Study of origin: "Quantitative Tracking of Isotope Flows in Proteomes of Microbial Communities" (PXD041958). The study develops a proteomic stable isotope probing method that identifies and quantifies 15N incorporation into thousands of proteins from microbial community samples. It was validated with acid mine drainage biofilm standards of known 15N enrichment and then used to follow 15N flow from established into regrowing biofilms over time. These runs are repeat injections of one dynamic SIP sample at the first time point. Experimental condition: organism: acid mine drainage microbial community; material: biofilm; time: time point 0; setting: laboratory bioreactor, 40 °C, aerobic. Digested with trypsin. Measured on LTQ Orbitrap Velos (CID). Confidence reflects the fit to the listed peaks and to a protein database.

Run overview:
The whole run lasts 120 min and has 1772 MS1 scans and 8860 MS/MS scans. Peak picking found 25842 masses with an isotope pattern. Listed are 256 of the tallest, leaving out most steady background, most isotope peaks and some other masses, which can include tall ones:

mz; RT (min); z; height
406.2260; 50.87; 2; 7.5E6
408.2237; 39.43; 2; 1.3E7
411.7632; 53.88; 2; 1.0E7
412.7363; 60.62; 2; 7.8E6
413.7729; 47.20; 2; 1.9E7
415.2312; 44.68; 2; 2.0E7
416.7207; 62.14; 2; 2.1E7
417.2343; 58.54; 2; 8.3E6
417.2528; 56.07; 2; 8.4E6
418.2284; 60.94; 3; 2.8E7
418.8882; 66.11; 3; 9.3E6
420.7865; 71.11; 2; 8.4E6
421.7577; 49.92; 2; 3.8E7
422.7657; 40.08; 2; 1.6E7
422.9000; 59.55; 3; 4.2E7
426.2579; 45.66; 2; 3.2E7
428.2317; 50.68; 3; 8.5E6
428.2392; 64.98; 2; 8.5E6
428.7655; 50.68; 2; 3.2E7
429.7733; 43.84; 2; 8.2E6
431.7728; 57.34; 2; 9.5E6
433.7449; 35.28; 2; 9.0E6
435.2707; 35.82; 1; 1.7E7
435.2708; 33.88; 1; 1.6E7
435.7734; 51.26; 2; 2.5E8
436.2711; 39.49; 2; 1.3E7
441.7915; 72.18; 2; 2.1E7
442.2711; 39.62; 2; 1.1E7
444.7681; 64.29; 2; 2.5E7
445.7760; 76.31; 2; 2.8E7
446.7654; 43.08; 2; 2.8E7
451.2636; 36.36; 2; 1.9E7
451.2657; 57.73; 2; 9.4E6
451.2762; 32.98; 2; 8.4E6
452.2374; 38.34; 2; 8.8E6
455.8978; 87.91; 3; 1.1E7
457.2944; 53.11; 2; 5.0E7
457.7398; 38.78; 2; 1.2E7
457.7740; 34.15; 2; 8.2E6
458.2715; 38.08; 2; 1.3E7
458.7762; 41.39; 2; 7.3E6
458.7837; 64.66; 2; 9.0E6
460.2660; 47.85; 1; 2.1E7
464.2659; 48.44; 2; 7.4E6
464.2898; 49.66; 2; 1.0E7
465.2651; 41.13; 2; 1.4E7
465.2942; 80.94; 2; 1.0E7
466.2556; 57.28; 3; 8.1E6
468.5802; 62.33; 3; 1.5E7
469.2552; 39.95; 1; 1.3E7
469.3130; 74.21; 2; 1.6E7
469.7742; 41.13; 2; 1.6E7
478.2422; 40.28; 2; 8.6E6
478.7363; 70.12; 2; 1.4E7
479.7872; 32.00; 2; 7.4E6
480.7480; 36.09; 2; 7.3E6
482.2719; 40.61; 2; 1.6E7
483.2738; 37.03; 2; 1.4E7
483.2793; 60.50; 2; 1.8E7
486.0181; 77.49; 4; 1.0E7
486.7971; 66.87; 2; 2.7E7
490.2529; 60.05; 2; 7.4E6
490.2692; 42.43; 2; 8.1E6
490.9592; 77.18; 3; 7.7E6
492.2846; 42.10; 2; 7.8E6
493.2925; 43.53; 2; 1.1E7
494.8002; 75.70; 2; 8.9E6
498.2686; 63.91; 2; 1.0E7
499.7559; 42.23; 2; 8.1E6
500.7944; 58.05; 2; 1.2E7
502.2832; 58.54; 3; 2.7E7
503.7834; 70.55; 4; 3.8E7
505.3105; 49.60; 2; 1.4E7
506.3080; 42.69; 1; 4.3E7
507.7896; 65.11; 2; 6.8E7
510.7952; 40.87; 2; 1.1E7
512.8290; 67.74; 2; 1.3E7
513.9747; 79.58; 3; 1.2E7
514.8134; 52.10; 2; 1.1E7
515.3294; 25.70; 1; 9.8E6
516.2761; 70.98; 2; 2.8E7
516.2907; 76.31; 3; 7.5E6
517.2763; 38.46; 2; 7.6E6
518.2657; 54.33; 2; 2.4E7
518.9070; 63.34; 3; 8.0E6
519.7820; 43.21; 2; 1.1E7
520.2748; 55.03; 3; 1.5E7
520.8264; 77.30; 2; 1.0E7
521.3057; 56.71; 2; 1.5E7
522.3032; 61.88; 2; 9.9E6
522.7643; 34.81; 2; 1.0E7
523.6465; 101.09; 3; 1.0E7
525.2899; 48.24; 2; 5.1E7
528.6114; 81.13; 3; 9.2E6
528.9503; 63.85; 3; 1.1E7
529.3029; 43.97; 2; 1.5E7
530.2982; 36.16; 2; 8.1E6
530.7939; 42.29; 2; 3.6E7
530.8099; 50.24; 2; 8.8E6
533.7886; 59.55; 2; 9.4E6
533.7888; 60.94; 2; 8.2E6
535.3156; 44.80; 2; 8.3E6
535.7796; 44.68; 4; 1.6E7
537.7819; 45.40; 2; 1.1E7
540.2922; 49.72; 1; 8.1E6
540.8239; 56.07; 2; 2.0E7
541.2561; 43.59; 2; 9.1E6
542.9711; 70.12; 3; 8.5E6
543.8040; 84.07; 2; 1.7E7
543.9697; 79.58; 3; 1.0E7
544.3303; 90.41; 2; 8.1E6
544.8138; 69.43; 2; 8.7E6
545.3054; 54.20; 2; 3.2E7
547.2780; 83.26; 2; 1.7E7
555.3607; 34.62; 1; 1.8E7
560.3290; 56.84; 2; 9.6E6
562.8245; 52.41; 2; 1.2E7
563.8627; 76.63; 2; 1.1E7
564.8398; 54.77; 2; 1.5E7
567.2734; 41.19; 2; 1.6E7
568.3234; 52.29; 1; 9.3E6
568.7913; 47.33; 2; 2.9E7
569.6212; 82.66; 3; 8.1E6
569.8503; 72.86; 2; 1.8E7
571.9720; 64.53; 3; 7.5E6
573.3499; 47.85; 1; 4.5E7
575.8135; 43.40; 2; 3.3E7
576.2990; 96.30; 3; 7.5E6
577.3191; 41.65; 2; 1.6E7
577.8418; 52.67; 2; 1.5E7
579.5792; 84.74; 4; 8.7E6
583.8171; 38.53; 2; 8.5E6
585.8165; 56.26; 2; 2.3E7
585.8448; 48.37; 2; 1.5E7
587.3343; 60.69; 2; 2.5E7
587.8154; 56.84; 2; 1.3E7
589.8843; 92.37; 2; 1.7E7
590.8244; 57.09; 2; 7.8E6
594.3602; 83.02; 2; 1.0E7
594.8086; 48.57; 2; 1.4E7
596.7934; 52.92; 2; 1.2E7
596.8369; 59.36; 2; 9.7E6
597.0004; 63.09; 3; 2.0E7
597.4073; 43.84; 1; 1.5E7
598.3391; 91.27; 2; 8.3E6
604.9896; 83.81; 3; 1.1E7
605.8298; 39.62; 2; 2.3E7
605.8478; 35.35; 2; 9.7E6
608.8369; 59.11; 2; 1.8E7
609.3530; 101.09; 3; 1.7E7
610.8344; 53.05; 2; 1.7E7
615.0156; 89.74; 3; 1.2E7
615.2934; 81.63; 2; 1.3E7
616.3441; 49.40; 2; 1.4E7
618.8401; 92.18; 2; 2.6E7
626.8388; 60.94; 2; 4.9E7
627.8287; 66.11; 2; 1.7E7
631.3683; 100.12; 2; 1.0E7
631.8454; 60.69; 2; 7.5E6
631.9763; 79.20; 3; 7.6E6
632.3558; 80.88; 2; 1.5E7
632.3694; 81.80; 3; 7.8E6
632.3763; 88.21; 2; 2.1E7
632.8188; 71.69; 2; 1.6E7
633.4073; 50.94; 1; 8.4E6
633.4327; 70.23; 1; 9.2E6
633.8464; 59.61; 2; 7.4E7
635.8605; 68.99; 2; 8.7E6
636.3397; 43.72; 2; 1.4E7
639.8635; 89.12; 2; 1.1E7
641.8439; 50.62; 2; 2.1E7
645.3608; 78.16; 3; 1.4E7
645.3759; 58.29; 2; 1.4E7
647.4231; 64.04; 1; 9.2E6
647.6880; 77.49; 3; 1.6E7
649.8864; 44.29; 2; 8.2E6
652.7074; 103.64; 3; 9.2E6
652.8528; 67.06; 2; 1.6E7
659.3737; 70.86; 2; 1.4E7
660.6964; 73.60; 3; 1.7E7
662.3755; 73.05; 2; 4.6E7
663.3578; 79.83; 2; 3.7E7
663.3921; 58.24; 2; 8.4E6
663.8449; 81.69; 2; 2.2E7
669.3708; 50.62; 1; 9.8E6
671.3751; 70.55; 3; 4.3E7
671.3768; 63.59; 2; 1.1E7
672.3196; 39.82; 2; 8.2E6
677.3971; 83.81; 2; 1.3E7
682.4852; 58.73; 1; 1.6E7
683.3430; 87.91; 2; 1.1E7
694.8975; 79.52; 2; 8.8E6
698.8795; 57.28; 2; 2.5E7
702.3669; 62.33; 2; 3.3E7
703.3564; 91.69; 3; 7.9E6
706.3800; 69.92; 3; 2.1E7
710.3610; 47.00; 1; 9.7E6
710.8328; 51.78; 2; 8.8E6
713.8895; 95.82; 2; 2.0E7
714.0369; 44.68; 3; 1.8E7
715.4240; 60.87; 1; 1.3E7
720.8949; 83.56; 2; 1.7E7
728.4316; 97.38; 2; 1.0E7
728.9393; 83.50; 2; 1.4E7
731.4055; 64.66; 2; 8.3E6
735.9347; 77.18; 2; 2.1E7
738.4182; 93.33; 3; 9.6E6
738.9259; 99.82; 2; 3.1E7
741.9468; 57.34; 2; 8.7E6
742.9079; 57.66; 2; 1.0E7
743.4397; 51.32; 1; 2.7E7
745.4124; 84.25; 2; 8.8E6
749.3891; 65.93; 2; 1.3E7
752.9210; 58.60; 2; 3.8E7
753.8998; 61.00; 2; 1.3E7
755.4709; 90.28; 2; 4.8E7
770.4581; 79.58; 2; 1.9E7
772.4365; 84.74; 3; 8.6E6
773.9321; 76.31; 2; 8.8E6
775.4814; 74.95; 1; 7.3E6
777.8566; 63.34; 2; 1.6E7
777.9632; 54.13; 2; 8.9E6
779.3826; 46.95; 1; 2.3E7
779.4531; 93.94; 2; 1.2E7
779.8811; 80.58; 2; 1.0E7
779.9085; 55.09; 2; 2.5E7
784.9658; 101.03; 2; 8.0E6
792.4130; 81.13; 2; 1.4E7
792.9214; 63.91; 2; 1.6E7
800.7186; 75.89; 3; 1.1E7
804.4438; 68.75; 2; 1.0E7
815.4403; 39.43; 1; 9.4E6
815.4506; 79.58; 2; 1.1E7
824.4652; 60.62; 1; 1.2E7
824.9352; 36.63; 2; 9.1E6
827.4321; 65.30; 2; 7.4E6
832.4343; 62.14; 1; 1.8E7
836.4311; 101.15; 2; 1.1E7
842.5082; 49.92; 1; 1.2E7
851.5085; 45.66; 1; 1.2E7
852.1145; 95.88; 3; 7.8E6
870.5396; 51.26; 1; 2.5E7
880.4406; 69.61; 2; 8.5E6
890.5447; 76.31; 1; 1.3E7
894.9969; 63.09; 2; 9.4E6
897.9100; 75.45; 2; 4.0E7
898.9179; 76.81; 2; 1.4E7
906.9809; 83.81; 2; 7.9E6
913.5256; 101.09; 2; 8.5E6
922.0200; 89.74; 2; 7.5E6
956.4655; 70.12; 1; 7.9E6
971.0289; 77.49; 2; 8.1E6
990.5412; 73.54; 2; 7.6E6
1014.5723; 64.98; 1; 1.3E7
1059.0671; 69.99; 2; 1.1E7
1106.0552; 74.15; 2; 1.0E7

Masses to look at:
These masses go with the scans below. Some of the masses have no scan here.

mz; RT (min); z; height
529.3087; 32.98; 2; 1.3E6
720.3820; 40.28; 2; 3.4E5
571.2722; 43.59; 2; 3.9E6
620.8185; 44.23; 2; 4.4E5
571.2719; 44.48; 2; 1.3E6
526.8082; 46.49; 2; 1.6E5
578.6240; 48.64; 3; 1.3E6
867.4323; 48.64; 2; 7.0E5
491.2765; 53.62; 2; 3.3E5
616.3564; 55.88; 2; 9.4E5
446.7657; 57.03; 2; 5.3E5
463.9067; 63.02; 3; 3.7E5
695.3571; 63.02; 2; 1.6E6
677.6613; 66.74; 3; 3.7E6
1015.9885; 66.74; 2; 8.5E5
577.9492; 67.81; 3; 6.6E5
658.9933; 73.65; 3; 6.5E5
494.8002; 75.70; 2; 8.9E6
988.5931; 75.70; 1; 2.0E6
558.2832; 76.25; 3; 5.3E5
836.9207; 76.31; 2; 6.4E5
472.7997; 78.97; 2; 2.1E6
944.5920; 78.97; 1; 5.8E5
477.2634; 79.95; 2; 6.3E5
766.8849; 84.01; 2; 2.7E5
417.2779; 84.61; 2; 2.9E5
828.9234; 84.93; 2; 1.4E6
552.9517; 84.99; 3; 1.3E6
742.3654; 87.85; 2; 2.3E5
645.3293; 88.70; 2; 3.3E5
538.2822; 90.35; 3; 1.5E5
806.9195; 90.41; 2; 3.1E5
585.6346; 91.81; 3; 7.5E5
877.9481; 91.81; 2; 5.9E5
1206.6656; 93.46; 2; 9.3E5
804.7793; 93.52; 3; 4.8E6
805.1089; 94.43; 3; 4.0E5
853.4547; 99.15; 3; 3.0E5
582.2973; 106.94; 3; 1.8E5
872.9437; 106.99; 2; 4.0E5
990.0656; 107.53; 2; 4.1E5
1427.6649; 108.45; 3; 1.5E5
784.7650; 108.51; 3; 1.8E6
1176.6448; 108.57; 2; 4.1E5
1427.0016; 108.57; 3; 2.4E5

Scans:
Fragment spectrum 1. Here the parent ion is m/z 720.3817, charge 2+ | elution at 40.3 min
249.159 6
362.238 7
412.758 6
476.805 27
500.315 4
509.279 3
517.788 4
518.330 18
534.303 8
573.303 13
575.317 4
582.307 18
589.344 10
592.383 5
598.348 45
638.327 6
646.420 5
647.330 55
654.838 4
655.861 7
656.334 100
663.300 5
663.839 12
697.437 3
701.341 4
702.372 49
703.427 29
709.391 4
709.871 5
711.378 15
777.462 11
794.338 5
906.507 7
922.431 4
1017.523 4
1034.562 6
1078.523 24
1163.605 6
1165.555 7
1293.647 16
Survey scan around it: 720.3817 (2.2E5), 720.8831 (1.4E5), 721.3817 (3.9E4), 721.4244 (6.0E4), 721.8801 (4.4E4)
Possible identities: {"LYEQEMKGVSKK": "confident, 99%"}
Ions assigned:
* 647.330 = b11²⁺
* 1078.523 = b9
* 518.330 = y5
* 582.307 = y10²⁺
* 1293.647 = b11
* 711.378 = precursor-H2O²⁺
* 573.303 = y10-H2O²⁺
* 663.839 = y11²⁺
* 777.462 = y7
* 1165.555 = b10
* 906.507 = y8
* 362.238 = y3
* 638.327 = b11-H2O²⁺
* 249.159 = a2
* 1034.562 = y9
* 1163.605 = y10
* 646.420 = y6
* 794.338 = b6
* 663.300 = b5
* 922.431 = b7
* 517.788 = y9²⁺
* 500.315 = y5-H2O
* 654.838 = y11-H2O²⁺

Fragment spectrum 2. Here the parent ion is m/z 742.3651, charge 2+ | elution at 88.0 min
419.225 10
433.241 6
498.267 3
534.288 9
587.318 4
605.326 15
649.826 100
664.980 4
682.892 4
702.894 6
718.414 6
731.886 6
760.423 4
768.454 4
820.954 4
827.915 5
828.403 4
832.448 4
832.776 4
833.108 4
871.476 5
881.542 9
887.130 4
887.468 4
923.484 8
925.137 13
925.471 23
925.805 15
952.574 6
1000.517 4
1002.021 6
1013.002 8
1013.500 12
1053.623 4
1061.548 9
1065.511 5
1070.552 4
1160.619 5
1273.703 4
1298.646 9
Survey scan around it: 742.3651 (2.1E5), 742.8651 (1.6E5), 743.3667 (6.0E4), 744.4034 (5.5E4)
Possible identities: {"NAPMFYDLLSQGK": "fairly confident, 90%"}
Ions assigned:
* 649.826 = y11²⁺
* 419.225 = y4
* 1298.646 = y11
* 923.484 = y8
* 1065.511 = b9
* 760.423 = y7
* 1070.552 = y9

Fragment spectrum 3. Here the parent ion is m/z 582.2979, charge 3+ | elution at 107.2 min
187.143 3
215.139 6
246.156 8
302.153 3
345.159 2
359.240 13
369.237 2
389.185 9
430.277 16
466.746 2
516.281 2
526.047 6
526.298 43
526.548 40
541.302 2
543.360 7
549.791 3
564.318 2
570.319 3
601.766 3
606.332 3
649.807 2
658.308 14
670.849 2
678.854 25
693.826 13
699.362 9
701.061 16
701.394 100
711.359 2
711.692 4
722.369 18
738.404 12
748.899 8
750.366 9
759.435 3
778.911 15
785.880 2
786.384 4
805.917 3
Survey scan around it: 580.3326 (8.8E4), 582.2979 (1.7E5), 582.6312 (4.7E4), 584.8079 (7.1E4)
Possible identities: {"GMLSPPMVQ(+0.98)EMIALAR": "fairly confident, 90%"}
Ions assigned:
* 678.854 = y12²⁺
* 722.369 = y13²⁺
* 430.277 = y4
* 778.911 = y14²⁺
* 359.240 = y3
* 389.185 = b4
* 246.156 = y2
* 543.360 = y5
* 302.153 = b3
* 466.746 = y8²⁺
* 516.281 = y9²⁺

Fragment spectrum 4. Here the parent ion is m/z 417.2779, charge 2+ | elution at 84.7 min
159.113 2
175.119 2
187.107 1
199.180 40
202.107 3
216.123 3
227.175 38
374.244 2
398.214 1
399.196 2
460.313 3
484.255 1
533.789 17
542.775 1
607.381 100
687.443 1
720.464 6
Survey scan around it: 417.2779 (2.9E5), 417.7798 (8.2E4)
Possible identities: {"ILFSLLK": "leaning, 70%", "other": "doubtful, 30%"}
Ions assigned:
* 607.381 = y5
* 199.180 = a2
* 227.175 = b2
* 720.464 = y6
* 460.313 = y4
* 374.244 = b3
* 687.443 = b6

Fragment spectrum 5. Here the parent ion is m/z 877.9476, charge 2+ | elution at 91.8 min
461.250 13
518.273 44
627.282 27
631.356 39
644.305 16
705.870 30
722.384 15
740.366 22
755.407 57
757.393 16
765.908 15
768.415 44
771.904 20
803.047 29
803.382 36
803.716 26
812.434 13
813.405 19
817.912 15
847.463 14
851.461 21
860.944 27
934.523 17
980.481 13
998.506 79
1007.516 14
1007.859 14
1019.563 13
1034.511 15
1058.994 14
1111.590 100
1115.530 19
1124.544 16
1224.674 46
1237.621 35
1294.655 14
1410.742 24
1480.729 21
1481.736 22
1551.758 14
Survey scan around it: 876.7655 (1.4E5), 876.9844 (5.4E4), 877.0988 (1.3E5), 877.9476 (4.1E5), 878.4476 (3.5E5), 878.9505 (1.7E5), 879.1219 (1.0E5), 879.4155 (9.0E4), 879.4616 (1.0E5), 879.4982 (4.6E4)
Possible identities: {"MNVGQ(+0.98)ILETHLGWAGK": "fairly confident, 95%"}
Ions assigned:
* 1111.590 = y10
* 998.506 = y9
* 755.407 = y14²⁺
* 1224.674 = y11
* 518.273 = y5
* 768.415 = y7
* 631.356 = y6
* 1237.621 = b11
* 705.870 = y13²⁺
* 627.282 = b6-NH3
* 1410.742 = y13
* 740.366 = b7-NH3
* 1481.736 = b13+i
* 851.461 = y8-H2O
* 1480.729 = b13
* 644.305 = b6
* 1124.544 = b10
* 757.393 = b7
* 1551.758 = b14
* 1294.655 = b12
* 461.250 = y4
* 812.434 = y15²⁺
* 980.481 = y9-H2O

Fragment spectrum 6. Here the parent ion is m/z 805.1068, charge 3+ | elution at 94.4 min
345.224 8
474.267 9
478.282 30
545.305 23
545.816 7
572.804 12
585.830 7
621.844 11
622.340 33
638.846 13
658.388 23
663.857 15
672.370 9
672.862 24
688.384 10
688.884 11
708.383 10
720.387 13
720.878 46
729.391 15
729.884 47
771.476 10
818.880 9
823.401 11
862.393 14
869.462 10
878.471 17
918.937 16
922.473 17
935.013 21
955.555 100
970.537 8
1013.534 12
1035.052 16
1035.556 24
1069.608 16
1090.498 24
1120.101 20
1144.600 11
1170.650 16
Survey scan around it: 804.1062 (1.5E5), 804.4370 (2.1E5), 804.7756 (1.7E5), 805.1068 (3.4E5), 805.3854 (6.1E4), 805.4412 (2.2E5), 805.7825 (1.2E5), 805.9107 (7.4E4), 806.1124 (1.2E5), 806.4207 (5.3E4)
Possible identities: {"RVQ(+0.98)LVGDDLFVTNPSILAEGIR": "leaning, 75%", "other": "doubtful, 25%"}
Ions assigned:
* 955.555 = y9
* 729.884 = b13²⁺
* 720.878 = b13-H2O²⁺
* 622.340 = b11²⁺
* 478.282 = y9²⁺
* 672.862 = b12²⁺
* 1035.556 = b19²⁺+i
* 545.305 = y5
* 658.388 = y6
* 935.013 = b17²⁺
* 1120.101 = b21²⁺
* 878.471 = b16²⁺
* 1069.608 = y10
* 1035.052 = b19²⁺
* 1170.650 = y11
* 663.857 = b12-H2O²⁺
* 572.804 = b10²⁺
* 1144.600 = b10
* 869.462 = b16-H2O²⁺
* 771.476 = y7
* 474.267 = y4
* 345.224 = y3
* 970.537 = b18²⁺
* 585.830 = y11²⁺

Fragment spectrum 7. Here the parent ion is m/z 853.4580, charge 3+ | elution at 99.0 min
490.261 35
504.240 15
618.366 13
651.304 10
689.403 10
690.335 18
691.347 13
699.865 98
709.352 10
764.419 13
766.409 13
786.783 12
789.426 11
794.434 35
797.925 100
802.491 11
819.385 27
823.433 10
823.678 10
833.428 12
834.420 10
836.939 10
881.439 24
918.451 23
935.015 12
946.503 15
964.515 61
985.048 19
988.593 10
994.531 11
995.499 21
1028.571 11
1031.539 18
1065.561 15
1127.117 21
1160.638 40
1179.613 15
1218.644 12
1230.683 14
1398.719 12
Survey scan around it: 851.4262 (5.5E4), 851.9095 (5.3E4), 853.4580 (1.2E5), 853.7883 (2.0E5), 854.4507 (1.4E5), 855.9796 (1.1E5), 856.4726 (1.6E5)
Possible identities: {"ELFKEFGIPVPNGVLVESVEEAR": "fairly confident, 90%"}
Ions assigned:
* 797.925 = y15²⁺
* 699.865 = y13²⁺
* 964.515 = b8
* 1160.638 = b10
* 819.385 = y7
* 918.451 = y8
* 1031.539 = y9
* 690.335 = y6
* 946.503 = b8-H2O
* 504.240 = y4
* 764.419 = b14²⁺
* 691.347 = y13-NH3²⁺
* 833.428 = b7-H2O
* 935.015 = b17²⁺
* 1398.719 = y13

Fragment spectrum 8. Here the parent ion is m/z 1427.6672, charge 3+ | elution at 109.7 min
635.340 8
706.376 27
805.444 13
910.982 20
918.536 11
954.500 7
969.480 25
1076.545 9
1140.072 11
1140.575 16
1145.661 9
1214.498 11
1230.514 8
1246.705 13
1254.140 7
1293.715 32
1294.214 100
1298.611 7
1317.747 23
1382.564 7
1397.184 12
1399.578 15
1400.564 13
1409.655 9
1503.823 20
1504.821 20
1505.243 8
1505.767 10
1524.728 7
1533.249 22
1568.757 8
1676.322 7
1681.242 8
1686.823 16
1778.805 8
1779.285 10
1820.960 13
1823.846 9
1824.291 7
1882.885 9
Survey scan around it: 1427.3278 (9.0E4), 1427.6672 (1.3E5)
Possible identities: {"YTGMMNVMNTAGGASGTQN(+0.98)IQENSPGYWATNLLVAYDLPK selected as M+2": "tentative, 50%", "YTGMMNVMNTAGGASGTQNIQEN(+0.98)SPGYWATNLLVAYDLPK selected as M+2": "doubtful, 20%", "YTGMMNVMNTAGGASGTQ(+0.98)NIQENSPGYWATNLLVAYDLPK selected as M+2": "doubtful, 10%", "other": "doubtful, 20%"}
Ions assigned, assuming the first:
* 706.376 = y6
* 1317.747 = y12
* 1533.249 = y29²⁺
* 910.982 = y16²⁺
* 1504.821 = y13+i
* 1503.823 = y13
* 1140.575 = y20²⁺+i
* 1399.578 = b14
* 1246.705 = y11
* 1820.960 = y16
* 805.444 = y7
* 1397.184 = y25²⁺
* 1214.498 = b11
* 918.536 = y8
* 1140.072 = y20²⁺
* 1145.661 = y10
* 635.340 = y5
* 1568.757 = y30²⁺
* 1254.140 = y22²⁺
* 1676.322 = y32²⁺
* 1382.564 = b14-NH3
* 954.500 = y17²⁺
* 1524.728 = y29-NH3²⁺

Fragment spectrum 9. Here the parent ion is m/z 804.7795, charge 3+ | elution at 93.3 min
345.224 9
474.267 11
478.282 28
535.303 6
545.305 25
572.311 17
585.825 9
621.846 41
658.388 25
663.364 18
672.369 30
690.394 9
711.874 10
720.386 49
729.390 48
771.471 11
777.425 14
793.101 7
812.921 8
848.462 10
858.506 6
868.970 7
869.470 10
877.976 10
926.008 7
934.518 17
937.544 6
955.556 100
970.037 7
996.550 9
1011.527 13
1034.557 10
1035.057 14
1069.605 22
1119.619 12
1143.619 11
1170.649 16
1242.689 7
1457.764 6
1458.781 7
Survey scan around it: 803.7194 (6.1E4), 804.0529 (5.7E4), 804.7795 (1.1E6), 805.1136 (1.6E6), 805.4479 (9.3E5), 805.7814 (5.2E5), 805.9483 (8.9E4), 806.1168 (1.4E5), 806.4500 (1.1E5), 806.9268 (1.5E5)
Possible identities: {"RVQLVGDDLFVTNPSILAEGIR": "confident, 99%"}
Ions assigned:
* 955.556 = y9
* 720.386 = b13-H2O²⁺
* 729.390 = b13²⁺
* 621.846 = b11²⁺
* 672.369 = b12²⁺
* 478.282 = y9²⁺
* 545.305 = y5
* 658.388 = y6
* 1069.605 = y10
* 663.364 = b12-H2O²⁺
* 934.518 = b17²⁺
* 572.311 = b10²⁺
* 1170.649 = y11
* 1035.057 = b19²⁺+i
* 1119.619 = b21²⁺
* 474.267 = y4
* 771.471 = y7
* 1143.619 = b10
* 869.470 = b16-NH3²⁺
* 1034.557 = b19²⁺
* 877.976 = b16²⁺
* 585.825 = y11²⁺
* 345.224 = y3
* 996.550 = b9
* 812.921 = b15-NH3²⁺
* 970.037 = b18²⁺
* 926.008 = b17-NH3²⁺
* 868.970 = b16-H2O²⁺
* 1242.689 = b11
* 937.544 = y9-H2O
* 535.303 = y10²⁺
* 1457.764 = b13
* 858.506 = y8

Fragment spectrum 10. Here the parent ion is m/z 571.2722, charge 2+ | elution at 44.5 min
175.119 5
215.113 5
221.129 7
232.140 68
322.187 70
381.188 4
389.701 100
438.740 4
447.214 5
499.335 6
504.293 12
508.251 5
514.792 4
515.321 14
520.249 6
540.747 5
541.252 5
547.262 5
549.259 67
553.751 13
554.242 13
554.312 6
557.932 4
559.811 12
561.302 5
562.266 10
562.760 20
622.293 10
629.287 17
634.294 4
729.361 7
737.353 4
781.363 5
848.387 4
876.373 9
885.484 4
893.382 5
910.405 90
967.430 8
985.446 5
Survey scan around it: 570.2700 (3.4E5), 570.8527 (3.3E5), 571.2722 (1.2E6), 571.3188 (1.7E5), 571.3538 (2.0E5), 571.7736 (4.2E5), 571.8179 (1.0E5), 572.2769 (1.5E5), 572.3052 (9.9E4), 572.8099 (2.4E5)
Possible identities: {"TFN(+0.98)RNFEGR": "confident, 99%"}
Ions assigned:
* 389.701 = y6²⁺
* 910.405 = b7
* 232.140 = y2
* 562.760 = precursor-NH3²⁺
* 562.266 = precursor-H2O²⁺
* 622.293 = y5
* 967.430 = b8
* 221.129 = a2
* 520.249 = b4
* 893.382 = b7-NH3
* 175.119 = y1
* 508.251 = y4
* 781.363 = b6
* 447.214 = y7²⁺
* 215.113 = y2-NH3
* 547.262 = int RNFE
* 381.188 = y6-NH3²⁺
* 634.294 = b5

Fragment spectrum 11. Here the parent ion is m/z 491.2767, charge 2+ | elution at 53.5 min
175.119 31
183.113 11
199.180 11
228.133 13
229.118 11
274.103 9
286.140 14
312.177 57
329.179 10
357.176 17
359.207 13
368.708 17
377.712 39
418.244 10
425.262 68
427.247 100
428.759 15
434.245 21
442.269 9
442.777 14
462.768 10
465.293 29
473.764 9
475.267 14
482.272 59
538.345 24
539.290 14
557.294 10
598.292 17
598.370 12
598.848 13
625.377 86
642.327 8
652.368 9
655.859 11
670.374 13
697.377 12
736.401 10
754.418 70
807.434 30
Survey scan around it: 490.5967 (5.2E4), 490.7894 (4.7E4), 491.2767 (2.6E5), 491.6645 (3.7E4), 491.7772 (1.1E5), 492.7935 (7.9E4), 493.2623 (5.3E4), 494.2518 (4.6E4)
Possible identities: {"GAVESILHR": "confident, 99%"}
Ions assigned:
* 427.247 = y7²⁺
* 625.377 = y5
* 754.418 = y6
* 425.262 = y3
* 482.272 = precursor-H2O²⁺
* 312.177 = y2
* 377.712 = y6²⁺
* 175.119 = y1
* 807.434 = b8
* 538.345 = y4
* 368.708 = y6-H2O²⁺
* 357.176 = b4
* 670.374 = b7
* 228.133 = b3
* 229.118 = int VE
* 418.244 = y7-H2O²⁺
* 557.294 = b6
* 329.179 = a4
* 462.768 = y8²⁺
* 736.401 = y6-H2O
* 652.368 = b7-H2O

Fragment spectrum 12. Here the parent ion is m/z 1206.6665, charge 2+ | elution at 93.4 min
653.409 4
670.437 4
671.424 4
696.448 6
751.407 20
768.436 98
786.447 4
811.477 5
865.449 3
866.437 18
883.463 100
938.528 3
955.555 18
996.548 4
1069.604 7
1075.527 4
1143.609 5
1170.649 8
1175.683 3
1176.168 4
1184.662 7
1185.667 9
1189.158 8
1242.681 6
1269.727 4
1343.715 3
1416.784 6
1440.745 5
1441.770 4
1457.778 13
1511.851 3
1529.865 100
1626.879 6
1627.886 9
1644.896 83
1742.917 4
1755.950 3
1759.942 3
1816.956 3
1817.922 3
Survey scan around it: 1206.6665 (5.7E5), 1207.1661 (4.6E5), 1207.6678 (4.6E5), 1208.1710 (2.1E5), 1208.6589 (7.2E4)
Same neutral mass as scan 9, in a different charge state and at about the same time. Shared peaks include that scan's b9, b10, b11, b13, y9, y10 and y11.
Possible identities: {"RVQLVGDDLFVTNPSILAEGIR": "fairly confident, 90%"}
Ions assigned:
* 883.463 = b8
* 1529.865 = y14
* 768.436 = b7
* 1644.896 = y15
* 751.407 = b7-NH3
* 866.437 = b8-NH3
* 955.555 = y9
* 1457.778 = b13
* 1627.886 = y15-NH3
* 1170.649 = y11
* 1069.604 = y10
* 1242.681 = b11
* 1626.879 = y15-H2O
* 1416.784 = y13
* 1143.609 = b10
* 1440.745 = b13-NH3
* 996.548 = b9
* 1742.917 = y16-NH3
* 653.409 = b6
* 1269.727 = y12
* 1511.851 = y14-H2O
* 1343.715 = b12
* 1816.956 = y17
* 865.449 = b8-H2O
* 938.528 = y9-NH3
* 1759.942 = y16

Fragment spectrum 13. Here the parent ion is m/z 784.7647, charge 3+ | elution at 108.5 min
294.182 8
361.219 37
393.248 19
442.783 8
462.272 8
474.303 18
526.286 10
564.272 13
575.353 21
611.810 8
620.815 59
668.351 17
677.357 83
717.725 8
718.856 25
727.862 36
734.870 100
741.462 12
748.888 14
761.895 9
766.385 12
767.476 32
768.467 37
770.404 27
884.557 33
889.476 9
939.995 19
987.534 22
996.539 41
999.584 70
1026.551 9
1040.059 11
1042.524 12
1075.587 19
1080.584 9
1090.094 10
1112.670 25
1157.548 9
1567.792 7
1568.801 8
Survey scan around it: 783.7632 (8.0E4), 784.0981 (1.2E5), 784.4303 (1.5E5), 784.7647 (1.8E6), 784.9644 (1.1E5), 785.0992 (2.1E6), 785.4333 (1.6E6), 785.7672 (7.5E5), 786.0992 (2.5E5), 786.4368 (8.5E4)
Possible identities: {"THEAPLSLDYLLDVPLTISVR": "fairly confident, 90%"}
Ions assigned:
* 734.870 = b13²⁺
* 677.357 = b12²⁺
* 999.584 = y9
* 620.815 = b11²⁺
* 996.539 = b18²⁺
* 768.467 = y7-NH3
* 361.219 = y3
* 884.557 = y8
* 767.476 = y7-H2O
* 1112.670 = y10
* 987.534 = b18-H2O²⁺
* 575.353 = y5
* 939.995 = b17²⁺
* 393.248 = y7²⁺
* 474.303 = y4
* 668.351 = b12-H2O²⁺
* 564.272 = b10²⁺
* 1040.059 = b19²⁺
* 526.286 = int PLSLD
* 1080.584 = b20-H2O²⁺
* 889.476 = b16²⁺
* 611.810 = b11-H2O²⁺
* 442.783 = y8²⁺
* 1568.801 = b14+i
* 1567.792 = b14

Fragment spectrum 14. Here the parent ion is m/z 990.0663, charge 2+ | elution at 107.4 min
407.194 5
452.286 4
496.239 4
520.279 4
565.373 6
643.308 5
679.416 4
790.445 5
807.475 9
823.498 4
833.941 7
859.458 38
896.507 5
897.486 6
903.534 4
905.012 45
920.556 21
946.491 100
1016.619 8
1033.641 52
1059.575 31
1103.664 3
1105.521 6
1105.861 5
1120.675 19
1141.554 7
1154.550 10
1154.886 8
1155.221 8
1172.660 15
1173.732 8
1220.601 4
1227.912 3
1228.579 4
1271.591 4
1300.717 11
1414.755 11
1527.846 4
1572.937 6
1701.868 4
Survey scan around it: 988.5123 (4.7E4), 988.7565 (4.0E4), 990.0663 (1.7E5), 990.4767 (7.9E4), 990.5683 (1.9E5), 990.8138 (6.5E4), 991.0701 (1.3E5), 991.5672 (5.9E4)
Possible identities: {"GIPIAINGALLSPLEIMEK": "confident, 99%"}
Ions assigned:
* 946.491 = y8
* 1033.641 = b11
* 905.012 = y17²⁺
* 859.458 = y7
* 1059.575 = y9
* 920.556 = b10
* 1120.675 = b12
* 1172.660 = y10
* 1414.755 = y13
* 1300.717 = y12
* 807.475 = b9
* 1016.619 = b11-NH3
* 1572.937 = b16
* 565.373 = b6
* 896.507 = y17-NH3²⁺
* 790.445 = b9-NH3
* 407.194 = y3
* 1527.846 = y14
* 452.286 = b5
* 520.279 = y4
* 679.416 = b7
* 903.534 = b10-NH3

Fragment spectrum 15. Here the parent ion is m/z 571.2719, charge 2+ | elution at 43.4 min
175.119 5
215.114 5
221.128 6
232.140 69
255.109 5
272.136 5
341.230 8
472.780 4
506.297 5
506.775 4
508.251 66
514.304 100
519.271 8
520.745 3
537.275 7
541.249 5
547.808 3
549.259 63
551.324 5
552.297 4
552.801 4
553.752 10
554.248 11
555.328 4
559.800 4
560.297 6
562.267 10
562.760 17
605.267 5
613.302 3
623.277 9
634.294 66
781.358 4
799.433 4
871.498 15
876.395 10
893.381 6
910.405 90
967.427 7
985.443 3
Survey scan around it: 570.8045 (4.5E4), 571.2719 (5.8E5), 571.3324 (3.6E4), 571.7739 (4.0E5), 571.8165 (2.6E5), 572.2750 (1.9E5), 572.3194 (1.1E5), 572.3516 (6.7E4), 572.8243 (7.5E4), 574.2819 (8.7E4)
Same precursor as scan 10. A modification may sit on another residue here, which would move the fragments between the two sites. The peaks in common include scan 10's b5, b6, b7, b8, y1, y2 and y4.
Possible identities: {"TFNRN(+0.98)FEGR": "confident, 99%"}
Ions assigned:
* 910.405 = b7
* 232.140 = y2
* 634.294 = b5
* 508.251 = y4
* 562.760 = precursor-NH3²⁺
* 562.267 = precursor-H2O²⁺
* 876.395 = y7-NH3
* 623.277 = y5
* 519.271 = b4
* 967.427 = b8
* 221.128 = a2
* 893.381 = b7-NH3
* 605.267 = y5-H2O
* 175.119 = y1
* 215.114 = y2-NH3
* 272.136 = int RN(+0.98)
* 781.358 = b6
* 520.745 = y8²⁺

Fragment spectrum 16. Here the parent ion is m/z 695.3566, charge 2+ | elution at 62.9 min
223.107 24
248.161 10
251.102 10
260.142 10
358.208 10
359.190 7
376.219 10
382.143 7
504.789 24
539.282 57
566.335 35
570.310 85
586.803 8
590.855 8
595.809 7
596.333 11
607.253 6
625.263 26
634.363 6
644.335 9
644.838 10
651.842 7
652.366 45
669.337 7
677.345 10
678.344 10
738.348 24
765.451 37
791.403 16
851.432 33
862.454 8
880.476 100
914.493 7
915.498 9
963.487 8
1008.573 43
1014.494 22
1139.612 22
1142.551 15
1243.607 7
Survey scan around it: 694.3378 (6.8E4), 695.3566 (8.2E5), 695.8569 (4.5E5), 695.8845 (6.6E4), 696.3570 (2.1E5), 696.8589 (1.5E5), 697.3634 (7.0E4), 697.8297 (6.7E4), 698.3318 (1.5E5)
Possible identities: {"SYMKDILYQTK": "confident, 99%"}
Ions assigned:
* 880.476 = y7
* 570.310 = y9²⁺
* 539.282 = y4
* 652.366 = y5
* 1008.573 = y8
* 765.451 = y6
* 851.432 = b7
* 625.263 = b5
* 223.107 = a2
* 504.789 = y8²⁺
* 738.348 = b6
* 1139.612 = y9
* 1014.494 = b8
* 1142.551 = b9
* 248.161 = y2
* 260.142 = int MK
* 376.219 = y3
* 251.102 = b2
* 358.208 = y3-H2O
* 382.143 = b3
* 1243.607 = b10
* 651.842 = y10²⁺
* 359.190 = y3-NH3
* 607.253 = b5-H2O

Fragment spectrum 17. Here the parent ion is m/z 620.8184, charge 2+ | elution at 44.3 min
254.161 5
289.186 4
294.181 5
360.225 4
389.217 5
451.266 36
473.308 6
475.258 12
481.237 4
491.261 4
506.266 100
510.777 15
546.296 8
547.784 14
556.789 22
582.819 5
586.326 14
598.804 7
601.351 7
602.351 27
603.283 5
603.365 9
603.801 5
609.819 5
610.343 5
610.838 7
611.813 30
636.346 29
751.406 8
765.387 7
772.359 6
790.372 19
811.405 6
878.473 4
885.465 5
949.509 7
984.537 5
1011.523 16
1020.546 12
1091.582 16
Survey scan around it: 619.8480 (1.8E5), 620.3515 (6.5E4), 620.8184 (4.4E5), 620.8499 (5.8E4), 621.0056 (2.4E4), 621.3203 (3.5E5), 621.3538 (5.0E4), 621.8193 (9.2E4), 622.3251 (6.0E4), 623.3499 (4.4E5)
Possible identities: {"GATPYKGDYIR": "leaning, 75%", "other": "doubtful, 25%"}
Ions assigned:
* 506.266 = y8²⁺
* 451.266 = y3
* 611.813 = precursor-H2O²⁺
* 556.789 = y9²⁺
* 790.372 = b8
* 1011.523 = y8
* 547.784 = y9-H2O²⁺
* 751.406 = y6
* 772.359 = b8-H2O
* 389.217 = int PYK

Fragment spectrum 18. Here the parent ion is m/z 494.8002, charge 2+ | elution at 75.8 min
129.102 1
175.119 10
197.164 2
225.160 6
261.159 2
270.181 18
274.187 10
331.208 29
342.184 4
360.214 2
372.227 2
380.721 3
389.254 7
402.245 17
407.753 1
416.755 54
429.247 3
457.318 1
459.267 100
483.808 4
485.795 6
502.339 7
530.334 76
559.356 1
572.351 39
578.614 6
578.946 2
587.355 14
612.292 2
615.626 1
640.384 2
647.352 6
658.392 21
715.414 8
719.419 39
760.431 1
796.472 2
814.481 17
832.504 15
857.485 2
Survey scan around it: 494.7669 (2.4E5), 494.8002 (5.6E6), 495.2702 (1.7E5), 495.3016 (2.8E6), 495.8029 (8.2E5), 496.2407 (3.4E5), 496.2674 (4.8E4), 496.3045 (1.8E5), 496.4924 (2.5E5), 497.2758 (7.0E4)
Possible identities: {"GVLFLGAGVR": "confident, 99%"}
Ions assigned:
* 459.267 = y5
* 530.334 = b5
* 416.755 = y8²⁺
* 719.419 = y7
* 572.351 = y6
* 331.208 = y3
* 658.392 = b7
* 270.181 = b3
* 814.481 = b9
* 402.245 = y4
* 832.504 = y8
* 587.355 = b6
* 274.187 = y2
* 175.119 = y1
* 715.414 = b8
* 502.339 = a5
* 485.795 = precursor-H2O²⁺
* 640.384 = b7-H2O
* 796.472 = b9-H2O
* 261.159 = int LF
* 360.214 = y7²⁺
* 559.356 = a6
* 129.102 = a2

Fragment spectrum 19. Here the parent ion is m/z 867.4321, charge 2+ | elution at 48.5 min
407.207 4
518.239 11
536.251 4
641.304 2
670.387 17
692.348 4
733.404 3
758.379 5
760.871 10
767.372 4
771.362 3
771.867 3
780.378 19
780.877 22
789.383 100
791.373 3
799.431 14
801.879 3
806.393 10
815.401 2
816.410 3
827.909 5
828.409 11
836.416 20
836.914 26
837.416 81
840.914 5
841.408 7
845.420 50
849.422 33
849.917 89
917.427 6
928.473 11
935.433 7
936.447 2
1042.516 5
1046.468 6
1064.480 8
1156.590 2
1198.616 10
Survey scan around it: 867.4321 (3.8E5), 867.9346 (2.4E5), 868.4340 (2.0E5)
Possible identities: {"RGILTEEENREMTR": "confident, 99%"}
Ions assigned:
* 789.383 = y13²⁺
* 780.877 = y13-NH3²⁺
* 780.378 = b13²⁺
* 670.387 = b6
* 799.431 = b7
* 928.473 = b8
* 518.239 = y4-H2O
* 760.871 = y12²⁺
* 1198.616 = b10
* 806.393 = y6
* 1064.480 = y8
* 935.433 = y7
* 917.427 = y7-H2O
* 1046.468 = y8-H2O
* 1042.516 = b9
* 692.348 = y5
* 407.207 = y3
* 536.251 = y4
* 771.867 = b13-NH3²⁺

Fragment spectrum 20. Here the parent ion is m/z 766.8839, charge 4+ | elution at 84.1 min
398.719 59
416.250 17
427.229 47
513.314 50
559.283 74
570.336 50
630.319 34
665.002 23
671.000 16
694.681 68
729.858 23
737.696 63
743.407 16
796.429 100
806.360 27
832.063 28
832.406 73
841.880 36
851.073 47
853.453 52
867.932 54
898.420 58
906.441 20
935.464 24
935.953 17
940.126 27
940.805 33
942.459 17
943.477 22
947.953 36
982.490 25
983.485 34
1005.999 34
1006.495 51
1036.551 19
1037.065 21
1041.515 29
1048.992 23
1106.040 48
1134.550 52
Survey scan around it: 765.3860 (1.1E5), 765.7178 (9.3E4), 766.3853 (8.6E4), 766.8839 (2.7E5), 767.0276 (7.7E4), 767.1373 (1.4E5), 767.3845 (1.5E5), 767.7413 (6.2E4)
Possible identities: {"IHVGDYPIGVDPDRFESLAQ(+0.98)GPEGPGLAR selected as M+1": "fairly confident, 90%"}
Ions assigned:
* 796.429 = y8
* 694.681 = b19³⁺
* 737.696 = b20³⁺
* 398.719 = y8²⁺
* 853.453 = y9
* 1134.550 = b21²⁺
* 1006.495 = b18²⁺+i
* 570.336 = y6
* 513.314 = y5
* 1106.040 = b20²⁺
* 427.229 = y9²⁺
* 851.073 = b24³⁺
* 983.485 = y10+i
* 1005.999 = b18²⁺
* 1041.515 = b19²⁺
* 832.063 = b23³⁺
* 940.126 = b27³⁺
* 982.490 = y10
* 671.000 = b18³⁺

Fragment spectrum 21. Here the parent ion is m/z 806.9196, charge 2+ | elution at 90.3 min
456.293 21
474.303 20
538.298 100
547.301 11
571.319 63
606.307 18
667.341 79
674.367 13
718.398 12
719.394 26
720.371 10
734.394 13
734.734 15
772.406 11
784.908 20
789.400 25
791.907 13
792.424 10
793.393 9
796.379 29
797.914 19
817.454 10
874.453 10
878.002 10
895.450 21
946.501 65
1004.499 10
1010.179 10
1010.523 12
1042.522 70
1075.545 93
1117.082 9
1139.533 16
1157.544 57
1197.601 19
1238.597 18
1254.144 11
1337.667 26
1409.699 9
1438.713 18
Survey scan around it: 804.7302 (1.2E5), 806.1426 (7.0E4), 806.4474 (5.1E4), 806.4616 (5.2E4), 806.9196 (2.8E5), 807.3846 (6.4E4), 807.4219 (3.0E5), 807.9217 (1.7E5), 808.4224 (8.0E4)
Possible identities: {"SVLRDFVEEYVTR": "confident, 99%"}
Ions assigned:
* 538.298 = y4
* 1075.545 = b9
* 667.341 = y5
* 1042.522 = y8
* 946.501 = b8
* 571.319 = b5
* 1157.544 = y9
* 796.379 = y6
* 1337.667 = b11
* 456.293 = b4
* 895.450 = y7
* 797.914 = precursor-H2O²⁺
* 1238.597 = b10
* 1438.713 = b12
* 1139.533 = y9-H2O
* 718.398 = b6
* 817.454 = b7
* 1409.699 = y11-NH3

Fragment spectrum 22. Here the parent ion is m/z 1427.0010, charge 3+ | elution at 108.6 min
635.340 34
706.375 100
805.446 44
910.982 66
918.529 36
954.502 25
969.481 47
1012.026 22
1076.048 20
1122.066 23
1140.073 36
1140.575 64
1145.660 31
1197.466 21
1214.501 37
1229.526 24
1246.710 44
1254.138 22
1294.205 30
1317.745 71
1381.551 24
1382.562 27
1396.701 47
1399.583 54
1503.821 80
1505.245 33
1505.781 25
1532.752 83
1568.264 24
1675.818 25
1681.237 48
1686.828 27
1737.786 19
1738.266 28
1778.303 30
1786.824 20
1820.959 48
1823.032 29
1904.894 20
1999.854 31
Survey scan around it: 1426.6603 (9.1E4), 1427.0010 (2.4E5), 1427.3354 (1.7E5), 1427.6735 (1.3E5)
Possible identities: {"YTGMMNVMNTAGGASGTQNIQENSPGYWATNLLVAYDLPK selected as M+1": "fairly confident, 90%"}
Ions assigned:
* 706.375 = y6
* 1532.752 = y29²⁺
* 1503.821 = y13
* 1317.745 = y12
* 910.982 = y16²⁺
* 1140.575 = y20²⁺+i
* 1399.583 = b14
* 1820.959 = y16
* 1396.701 = y25²⁺
* 1246.710 = y11
* 805.446 = y7
* 1214.501 = b11
* 918.529 = y8
* 1140.073 = y20²⁺
* 635.340 = y5
* 1999.854 = b20
* 1145.660 = y10
* 1382.562 = b14-NH3
* 1675.818 = y32²⁺
* 954.502 = y17²⁺
* 1568.264 = y30²⁺
* 1197.466 = b11-NH3
* 1076.048 = y19²⁺
* 1904.894 = y36-NH3²⁺

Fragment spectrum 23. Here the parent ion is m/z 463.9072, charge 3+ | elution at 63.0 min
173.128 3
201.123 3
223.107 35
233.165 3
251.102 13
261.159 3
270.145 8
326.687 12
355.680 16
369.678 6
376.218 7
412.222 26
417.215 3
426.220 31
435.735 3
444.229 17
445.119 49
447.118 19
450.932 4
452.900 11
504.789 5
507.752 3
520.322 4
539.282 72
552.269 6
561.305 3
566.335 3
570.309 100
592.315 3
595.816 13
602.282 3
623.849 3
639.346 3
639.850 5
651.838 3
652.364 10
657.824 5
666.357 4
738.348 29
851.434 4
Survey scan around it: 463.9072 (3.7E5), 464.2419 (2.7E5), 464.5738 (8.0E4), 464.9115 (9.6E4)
The same neutral mass as scan 16, at another charge and at about the same time. Recurring here: that scan's b6, b7, y3, y4, y5, y8²⁺, y9²⁺ and y10²⁺.
Possible identities: {"SYMKDILYQTK": "confident, 99%"}
Ions assigned:
* 570.309 = y9²⁺
* 539.282 = y4
* 223.107 = a2
* 426.220 = b7²⁺
* 738.348 = b6
* 251.102 = b2
* 326.687 = y5²⁺
* 652.364 = y5
* 270.145 = y4²⁺
* 376.218 = y3
* 369.678 = b6²⁺
* 504.789 = y8²⁺
* 851.434 = b7
* 417.215 = b7-H2O²⁺
* 507.752 = b8²⁺
* 651.838 = y10²⁺
* 561.305 = y9-H2O²⁺

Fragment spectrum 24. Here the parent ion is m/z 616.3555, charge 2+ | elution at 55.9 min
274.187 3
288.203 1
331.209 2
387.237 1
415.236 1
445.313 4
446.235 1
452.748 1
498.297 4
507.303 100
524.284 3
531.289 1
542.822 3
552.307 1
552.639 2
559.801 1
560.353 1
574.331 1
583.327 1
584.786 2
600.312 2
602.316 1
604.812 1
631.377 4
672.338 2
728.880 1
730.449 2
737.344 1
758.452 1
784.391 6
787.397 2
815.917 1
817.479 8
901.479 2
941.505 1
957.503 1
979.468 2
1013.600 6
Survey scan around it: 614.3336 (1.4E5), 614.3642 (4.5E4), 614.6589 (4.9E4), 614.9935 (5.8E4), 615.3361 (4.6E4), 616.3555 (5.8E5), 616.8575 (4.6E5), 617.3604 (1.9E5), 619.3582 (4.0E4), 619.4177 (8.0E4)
Possible identities: {"FAPVSVADAVKK": "confident, 99%"}
Ions assigned:
* 507.303 = y10²⁺
* 817.479 = y8
* 1013.600 = y10
* 445.313 = y4
* 631.377 = y6
* 498.297 = y10-H2O²⁺
* 542.822 = y11²⁺
* 730.449 = y7
* 787.397 = b8
* 583.327 = b6-H2O
* 415.236 = b4
* 387.237 = a4
* 957.503 = b10

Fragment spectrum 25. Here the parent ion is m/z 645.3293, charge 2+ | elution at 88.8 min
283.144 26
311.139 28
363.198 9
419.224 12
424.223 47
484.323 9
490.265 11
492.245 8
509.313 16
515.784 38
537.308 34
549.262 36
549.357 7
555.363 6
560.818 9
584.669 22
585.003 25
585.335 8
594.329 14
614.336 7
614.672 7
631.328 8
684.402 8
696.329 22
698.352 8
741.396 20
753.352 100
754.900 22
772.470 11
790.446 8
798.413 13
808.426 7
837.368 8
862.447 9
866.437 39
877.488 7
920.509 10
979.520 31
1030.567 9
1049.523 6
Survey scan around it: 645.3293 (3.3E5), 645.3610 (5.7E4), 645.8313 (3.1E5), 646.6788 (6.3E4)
Possible identities: {"YFLLGFGESTR": "confident, 99%"}
Ions assigned:
* 753.352 = y7
* 424.223 = b3
* 866.437 = y8
* 549.262 = y5
* 537.308 = b4
* 979.520 = y9
* 311.139 = b2
* 283.144 = a2
* 696.329 = y6
* 741.396 = b6
* 509.313 = a4
* 594.329 = b5
* 798.413 = b7
* 490.265 = y9²⁺
* 363.198 = y3
* 492.245 = y4

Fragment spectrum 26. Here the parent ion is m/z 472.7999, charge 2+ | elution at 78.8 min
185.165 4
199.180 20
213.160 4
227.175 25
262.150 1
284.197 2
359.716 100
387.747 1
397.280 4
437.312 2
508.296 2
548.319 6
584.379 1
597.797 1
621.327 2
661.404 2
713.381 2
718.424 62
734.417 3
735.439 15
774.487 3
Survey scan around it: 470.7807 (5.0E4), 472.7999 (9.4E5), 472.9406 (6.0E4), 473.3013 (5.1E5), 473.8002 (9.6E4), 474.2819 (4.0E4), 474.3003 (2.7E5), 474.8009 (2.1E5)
Possible identities: {"ILPLFVSR": "confident, 98%"}
Ions assigned:
* 359.716 = y6²⁺
* 718.424 = y6
* 227.175 = b2
* 199.180 = a2
* 437.312 = b4
* 584.379 = b5
* 262.150 = y2

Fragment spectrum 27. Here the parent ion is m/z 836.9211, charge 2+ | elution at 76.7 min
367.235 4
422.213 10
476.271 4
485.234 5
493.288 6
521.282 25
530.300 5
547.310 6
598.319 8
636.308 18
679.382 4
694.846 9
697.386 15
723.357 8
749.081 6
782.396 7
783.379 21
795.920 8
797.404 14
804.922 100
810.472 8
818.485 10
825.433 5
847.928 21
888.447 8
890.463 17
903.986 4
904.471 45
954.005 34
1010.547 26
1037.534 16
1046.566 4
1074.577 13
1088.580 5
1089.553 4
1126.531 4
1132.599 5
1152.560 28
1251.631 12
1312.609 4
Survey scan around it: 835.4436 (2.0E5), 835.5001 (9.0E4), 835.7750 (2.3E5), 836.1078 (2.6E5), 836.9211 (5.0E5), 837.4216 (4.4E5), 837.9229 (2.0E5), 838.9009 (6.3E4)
Possible identities: {"GGLGHVN(+0.98)FPM(+15.99)VADLTK": "confident, 98%"}
Ions assigned:
* 804.922 = precursor-CH4SO²⁺
* 1152.560 = y10
* 521.282 = b6
* 783.379 = b8
* 636.308 = b7
* 890.463 = y8
* 1037.534 = y9
* 1251.631 = y11
* 422.213 = b5
* 694.846 = y12²⁺
* 723.357 = y13²⁺
* 493.288 = a6
* 547.310 = y5
* 476.271 = y4
* 1126.531 = b11
* 1312.609 = b13

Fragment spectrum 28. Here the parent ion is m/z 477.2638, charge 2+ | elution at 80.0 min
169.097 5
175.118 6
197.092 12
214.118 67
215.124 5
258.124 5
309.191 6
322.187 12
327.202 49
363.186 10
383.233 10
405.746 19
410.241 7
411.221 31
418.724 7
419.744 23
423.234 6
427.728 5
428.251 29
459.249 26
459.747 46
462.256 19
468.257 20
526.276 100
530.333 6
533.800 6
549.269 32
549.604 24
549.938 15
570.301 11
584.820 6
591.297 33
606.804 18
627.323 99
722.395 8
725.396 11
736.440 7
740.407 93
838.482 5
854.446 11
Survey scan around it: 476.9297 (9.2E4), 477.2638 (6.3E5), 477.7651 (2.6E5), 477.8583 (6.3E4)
Possible identities: {"VNLTGFFR": "confident, 99%"}
Ions assigned:
* 526.276 = y4
* 627.323 = y5
* 740.407 = y6
* 214.118 = b2
* 327.202 = b3
* 411.221 = b4-NH3
* 428.251 = b4
* 468.257 = precursor-H2O²⁺
* 322.187 = y2
* 197.092 = b2-NH3
* 854.446 = y7
* 722.395 = y6-H2O
* 410.241 = b4-H2O
* 418.724 = y7-H2O²⁺
* 309.191 = b3-H2O
* 175.118 = y1
* 427.728 = y7²⁺
* 215.124 = b2+i

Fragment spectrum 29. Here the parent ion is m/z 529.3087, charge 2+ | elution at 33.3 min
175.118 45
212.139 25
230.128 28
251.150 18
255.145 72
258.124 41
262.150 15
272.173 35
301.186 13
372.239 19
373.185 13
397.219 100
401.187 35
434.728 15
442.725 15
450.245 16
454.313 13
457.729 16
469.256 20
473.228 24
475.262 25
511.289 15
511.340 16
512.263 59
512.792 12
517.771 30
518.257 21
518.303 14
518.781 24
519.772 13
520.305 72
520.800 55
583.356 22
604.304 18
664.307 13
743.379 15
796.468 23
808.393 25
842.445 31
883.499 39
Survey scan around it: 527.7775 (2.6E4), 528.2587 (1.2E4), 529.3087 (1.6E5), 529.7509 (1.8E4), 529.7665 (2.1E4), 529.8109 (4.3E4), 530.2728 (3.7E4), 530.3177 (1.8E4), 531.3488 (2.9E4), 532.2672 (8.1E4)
Possible identities: {"VVVRENVSR": "tentative, 60%", "other": "tentative, 40%"}
Ions assigned:
* 520.305 = precursor-H2O²⁺
* 520.800 = precursor-NH3²⁺
* 175.118 = y1
* 883.499 = b8
* 842.445 = y7-NH3
* 475.262 = y4
* 796.468 = b7
* 583.356 = b5
* 604.304 = y5
* 262.150 = y2
* 743.379 = y6-NH3
* 454.313 = b4

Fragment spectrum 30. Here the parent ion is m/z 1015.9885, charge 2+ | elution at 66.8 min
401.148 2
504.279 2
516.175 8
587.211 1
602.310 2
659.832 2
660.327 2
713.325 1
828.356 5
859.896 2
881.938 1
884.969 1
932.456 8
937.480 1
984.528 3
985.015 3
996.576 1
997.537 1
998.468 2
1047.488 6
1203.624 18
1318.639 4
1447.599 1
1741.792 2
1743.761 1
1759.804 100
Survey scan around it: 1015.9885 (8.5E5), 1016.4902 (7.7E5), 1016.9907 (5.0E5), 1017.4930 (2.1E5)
Possible identities: {"GALAPGMDDGIGGAASFRDPR": "fairly confident, 90%"}
Ions assigned:
* 1759.804 = b19
* 1203.624 = y12
* 516.175 = int PGMDD
* 828.356 = b9
* 1318.639 = y13
* 602.310 = y12²⁺
* 1741.792 = b19-H2O
* 659.832 = y13²⁺
* 998.468 = b11
* 401.148 = int PGMD
* 859.896 = y17²⁺
* 713.325 = b8

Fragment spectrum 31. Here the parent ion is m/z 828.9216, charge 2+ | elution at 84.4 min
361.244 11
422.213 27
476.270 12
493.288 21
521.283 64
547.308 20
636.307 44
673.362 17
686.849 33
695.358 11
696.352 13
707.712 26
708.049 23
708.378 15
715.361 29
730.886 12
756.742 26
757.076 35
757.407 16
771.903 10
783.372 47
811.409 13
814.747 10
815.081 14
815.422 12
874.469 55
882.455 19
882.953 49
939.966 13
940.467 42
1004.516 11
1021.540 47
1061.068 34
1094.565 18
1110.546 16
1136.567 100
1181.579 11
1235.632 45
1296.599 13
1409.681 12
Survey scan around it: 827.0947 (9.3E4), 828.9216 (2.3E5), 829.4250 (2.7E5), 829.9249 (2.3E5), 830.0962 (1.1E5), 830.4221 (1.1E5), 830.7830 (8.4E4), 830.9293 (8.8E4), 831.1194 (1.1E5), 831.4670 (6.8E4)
Relative to scan 27, the neutral mass is about 16.00 Da lighter. The peaks in common include that scan's b5, b6, b7, b8, y4 and y5. Shifted by that mass: that scan's b11 to 1110.546, b13 to 1296.599, y8 to 874.469, y9 to 1021.540, y10 to 1136.567.
Possible identities: {"GGLGHVN(+0.98)FPMVADLTK": "confident, 99%"}
Ions assigned:
* 1136.567 = y10
* 521.283 = b6
* 874.469 = y8
* 1021.540 = y9
* 783.372 = b8
* 1235.632 = y11
* 636.307 = b7
* 686.849 = y12²⁺
* 715.361 = y13²⁺
* 422.213 = b5
* 493.288 = a6
* 547.308 = y5
* 1110.546 = b11
* 1296.599 = b13
* 1409.681 = b14
* 476.270 = y4
* 1004.516 = y9-NH3
* 1181.579 = b12
* 361.244 = y3
* 771.903 = y14²⁺

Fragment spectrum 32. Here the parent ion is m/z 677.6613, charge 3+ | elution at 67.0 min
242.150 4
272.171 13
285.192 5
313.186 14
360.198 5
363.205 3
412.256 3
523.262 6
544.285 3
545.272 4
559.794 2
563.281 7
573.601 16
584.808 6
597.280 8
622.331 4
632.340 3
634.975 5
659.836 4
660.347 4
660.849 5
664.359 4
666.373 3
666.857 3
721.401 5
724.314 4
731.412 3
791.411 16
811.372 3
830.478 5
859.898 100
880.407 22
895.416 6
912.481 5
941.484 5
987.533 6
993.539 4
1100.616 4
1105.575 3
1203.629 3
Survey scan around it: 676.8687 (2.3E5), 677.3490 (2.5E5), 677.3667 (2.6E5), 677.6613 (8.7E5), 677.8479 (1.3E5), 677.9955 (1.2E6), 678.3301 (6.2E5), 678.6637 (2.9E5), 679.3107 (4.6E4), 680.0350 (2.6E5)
Possible identities: {"GALAPGMDDGIGGAASFRDPR": "fairly confident, 90%"}
Ions assigned:
* 859.898 = y17²⁺
* 880.407 = b19²⁺
* 313.186 = b4
* 272.171 = y2
* 597.280 = y18³⁺
* 895.416 = y18²⁺
* 634.975 = y19³⁺
* 285.192 = a4
* 242.150 = b3
* 1203.629 = y12
* 811.372 = y16²⁺

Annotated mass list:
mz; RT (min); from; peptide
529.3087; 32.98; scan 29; VVVRENVSR (uncertain)
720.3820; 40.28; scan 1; LYEQEMKGVSKK
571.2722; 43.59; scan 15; TFNRN(+0.98)FEGR
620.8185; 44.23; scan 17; GATPYKGDYIR (uncertain)
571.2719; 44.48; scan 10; TFN(+0.98)RNFEGR
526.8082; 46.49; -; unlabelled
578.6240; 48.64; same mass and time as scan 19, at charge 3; RGILTEEENREMTR
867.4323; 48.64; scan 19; RGILTEEENREMTR
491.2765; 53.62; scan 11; GAVESILHR
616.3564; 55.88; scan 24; FAPVSVADAVKK
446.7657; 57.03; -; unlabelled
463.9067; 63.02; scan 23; SYMKDILYQTK
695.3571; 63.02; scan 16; SYMKDILYQTK
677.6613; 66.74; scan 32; GALAPGMDDGIGGAASFRDPR
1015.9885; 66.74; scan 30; GALAPGMDDGIGGAASFRDPR
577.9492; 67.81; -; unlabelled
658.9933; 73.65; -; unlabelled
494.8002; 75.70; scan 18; GVLFLGAGVR
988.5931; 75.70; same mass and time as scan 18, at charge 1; GVLFLGAGVR
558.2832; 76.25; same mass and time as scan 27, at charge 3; GGLGHVN(+0.98)FPM(+15.99)VADLTK
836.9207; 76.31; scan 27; GGLGHVN(+0.98)FPM(+15.99)VADLTK
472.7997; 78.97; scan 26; ILPLFVSR
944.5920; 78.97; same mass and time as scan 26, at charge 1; ILPLFVSR
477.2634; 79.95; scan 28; VNLTGFFR
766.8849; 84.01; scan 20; IHVGDYPIGVDPDRFESLAQ(+0.98)GPEGPGLAR selected as M+1
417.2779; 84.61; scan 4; ILFSLLK (uncertain)
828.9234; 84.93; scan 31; GGLGHVN(+0.98)FPMVADLTK
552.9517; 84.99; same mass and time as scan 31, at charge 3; GGLGHVN(+0.98)FPMVADLTK
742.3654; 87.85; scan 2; NAPMFYDLLSQGK
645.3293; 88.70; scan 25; YFLLGFGESTR
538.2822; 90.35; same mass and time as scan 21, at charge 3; SVLRDFVEEYVTR
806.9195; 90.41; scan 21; SVLRDFVEEYVTR
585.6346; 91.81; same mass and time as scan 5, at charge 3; MNVGQ(+0.98)ILETHLGWAGK
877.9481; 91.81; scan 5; MNVGQ(+0.98)ILETHLGWAGK
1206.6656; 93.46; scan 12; RVQLVGDDLFVTNPSILAEGIR
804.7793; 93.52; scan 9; RVQLVGDDLFVTNPSILAEGIR
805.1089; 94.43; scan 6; RVQ(+0.98)LVGDDLFVTNPSILAEGIR (uncertain)
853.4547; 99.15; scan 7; ELFKEFGIPVPNGVLVESVEEAR
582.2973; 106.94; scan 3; GMLSPPMVQ(+0.98)EMIALAR
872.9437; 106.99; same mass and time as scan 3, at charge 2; GMLSPPMVQ(+0.98)EMIALAR
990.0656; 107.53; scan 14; GIPIAINGALLSPLEIMEK
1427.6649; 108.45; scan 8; YTGMMNVMNTAGGASGTQN(+0.98)IQENSPGYWATNLLVAYDLPK selected as M+2 (uncertain)
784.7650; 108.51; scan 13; THEAPLSLDYLLDVPLTISVR
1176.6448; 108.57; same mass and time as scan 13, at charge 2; THEAPLSLDYLLDVPLTISVR
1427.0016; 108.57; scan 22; YTGMMNVMNTAGGASGTQNIQENSPGYWATNLLVAYDLPK selected as M+1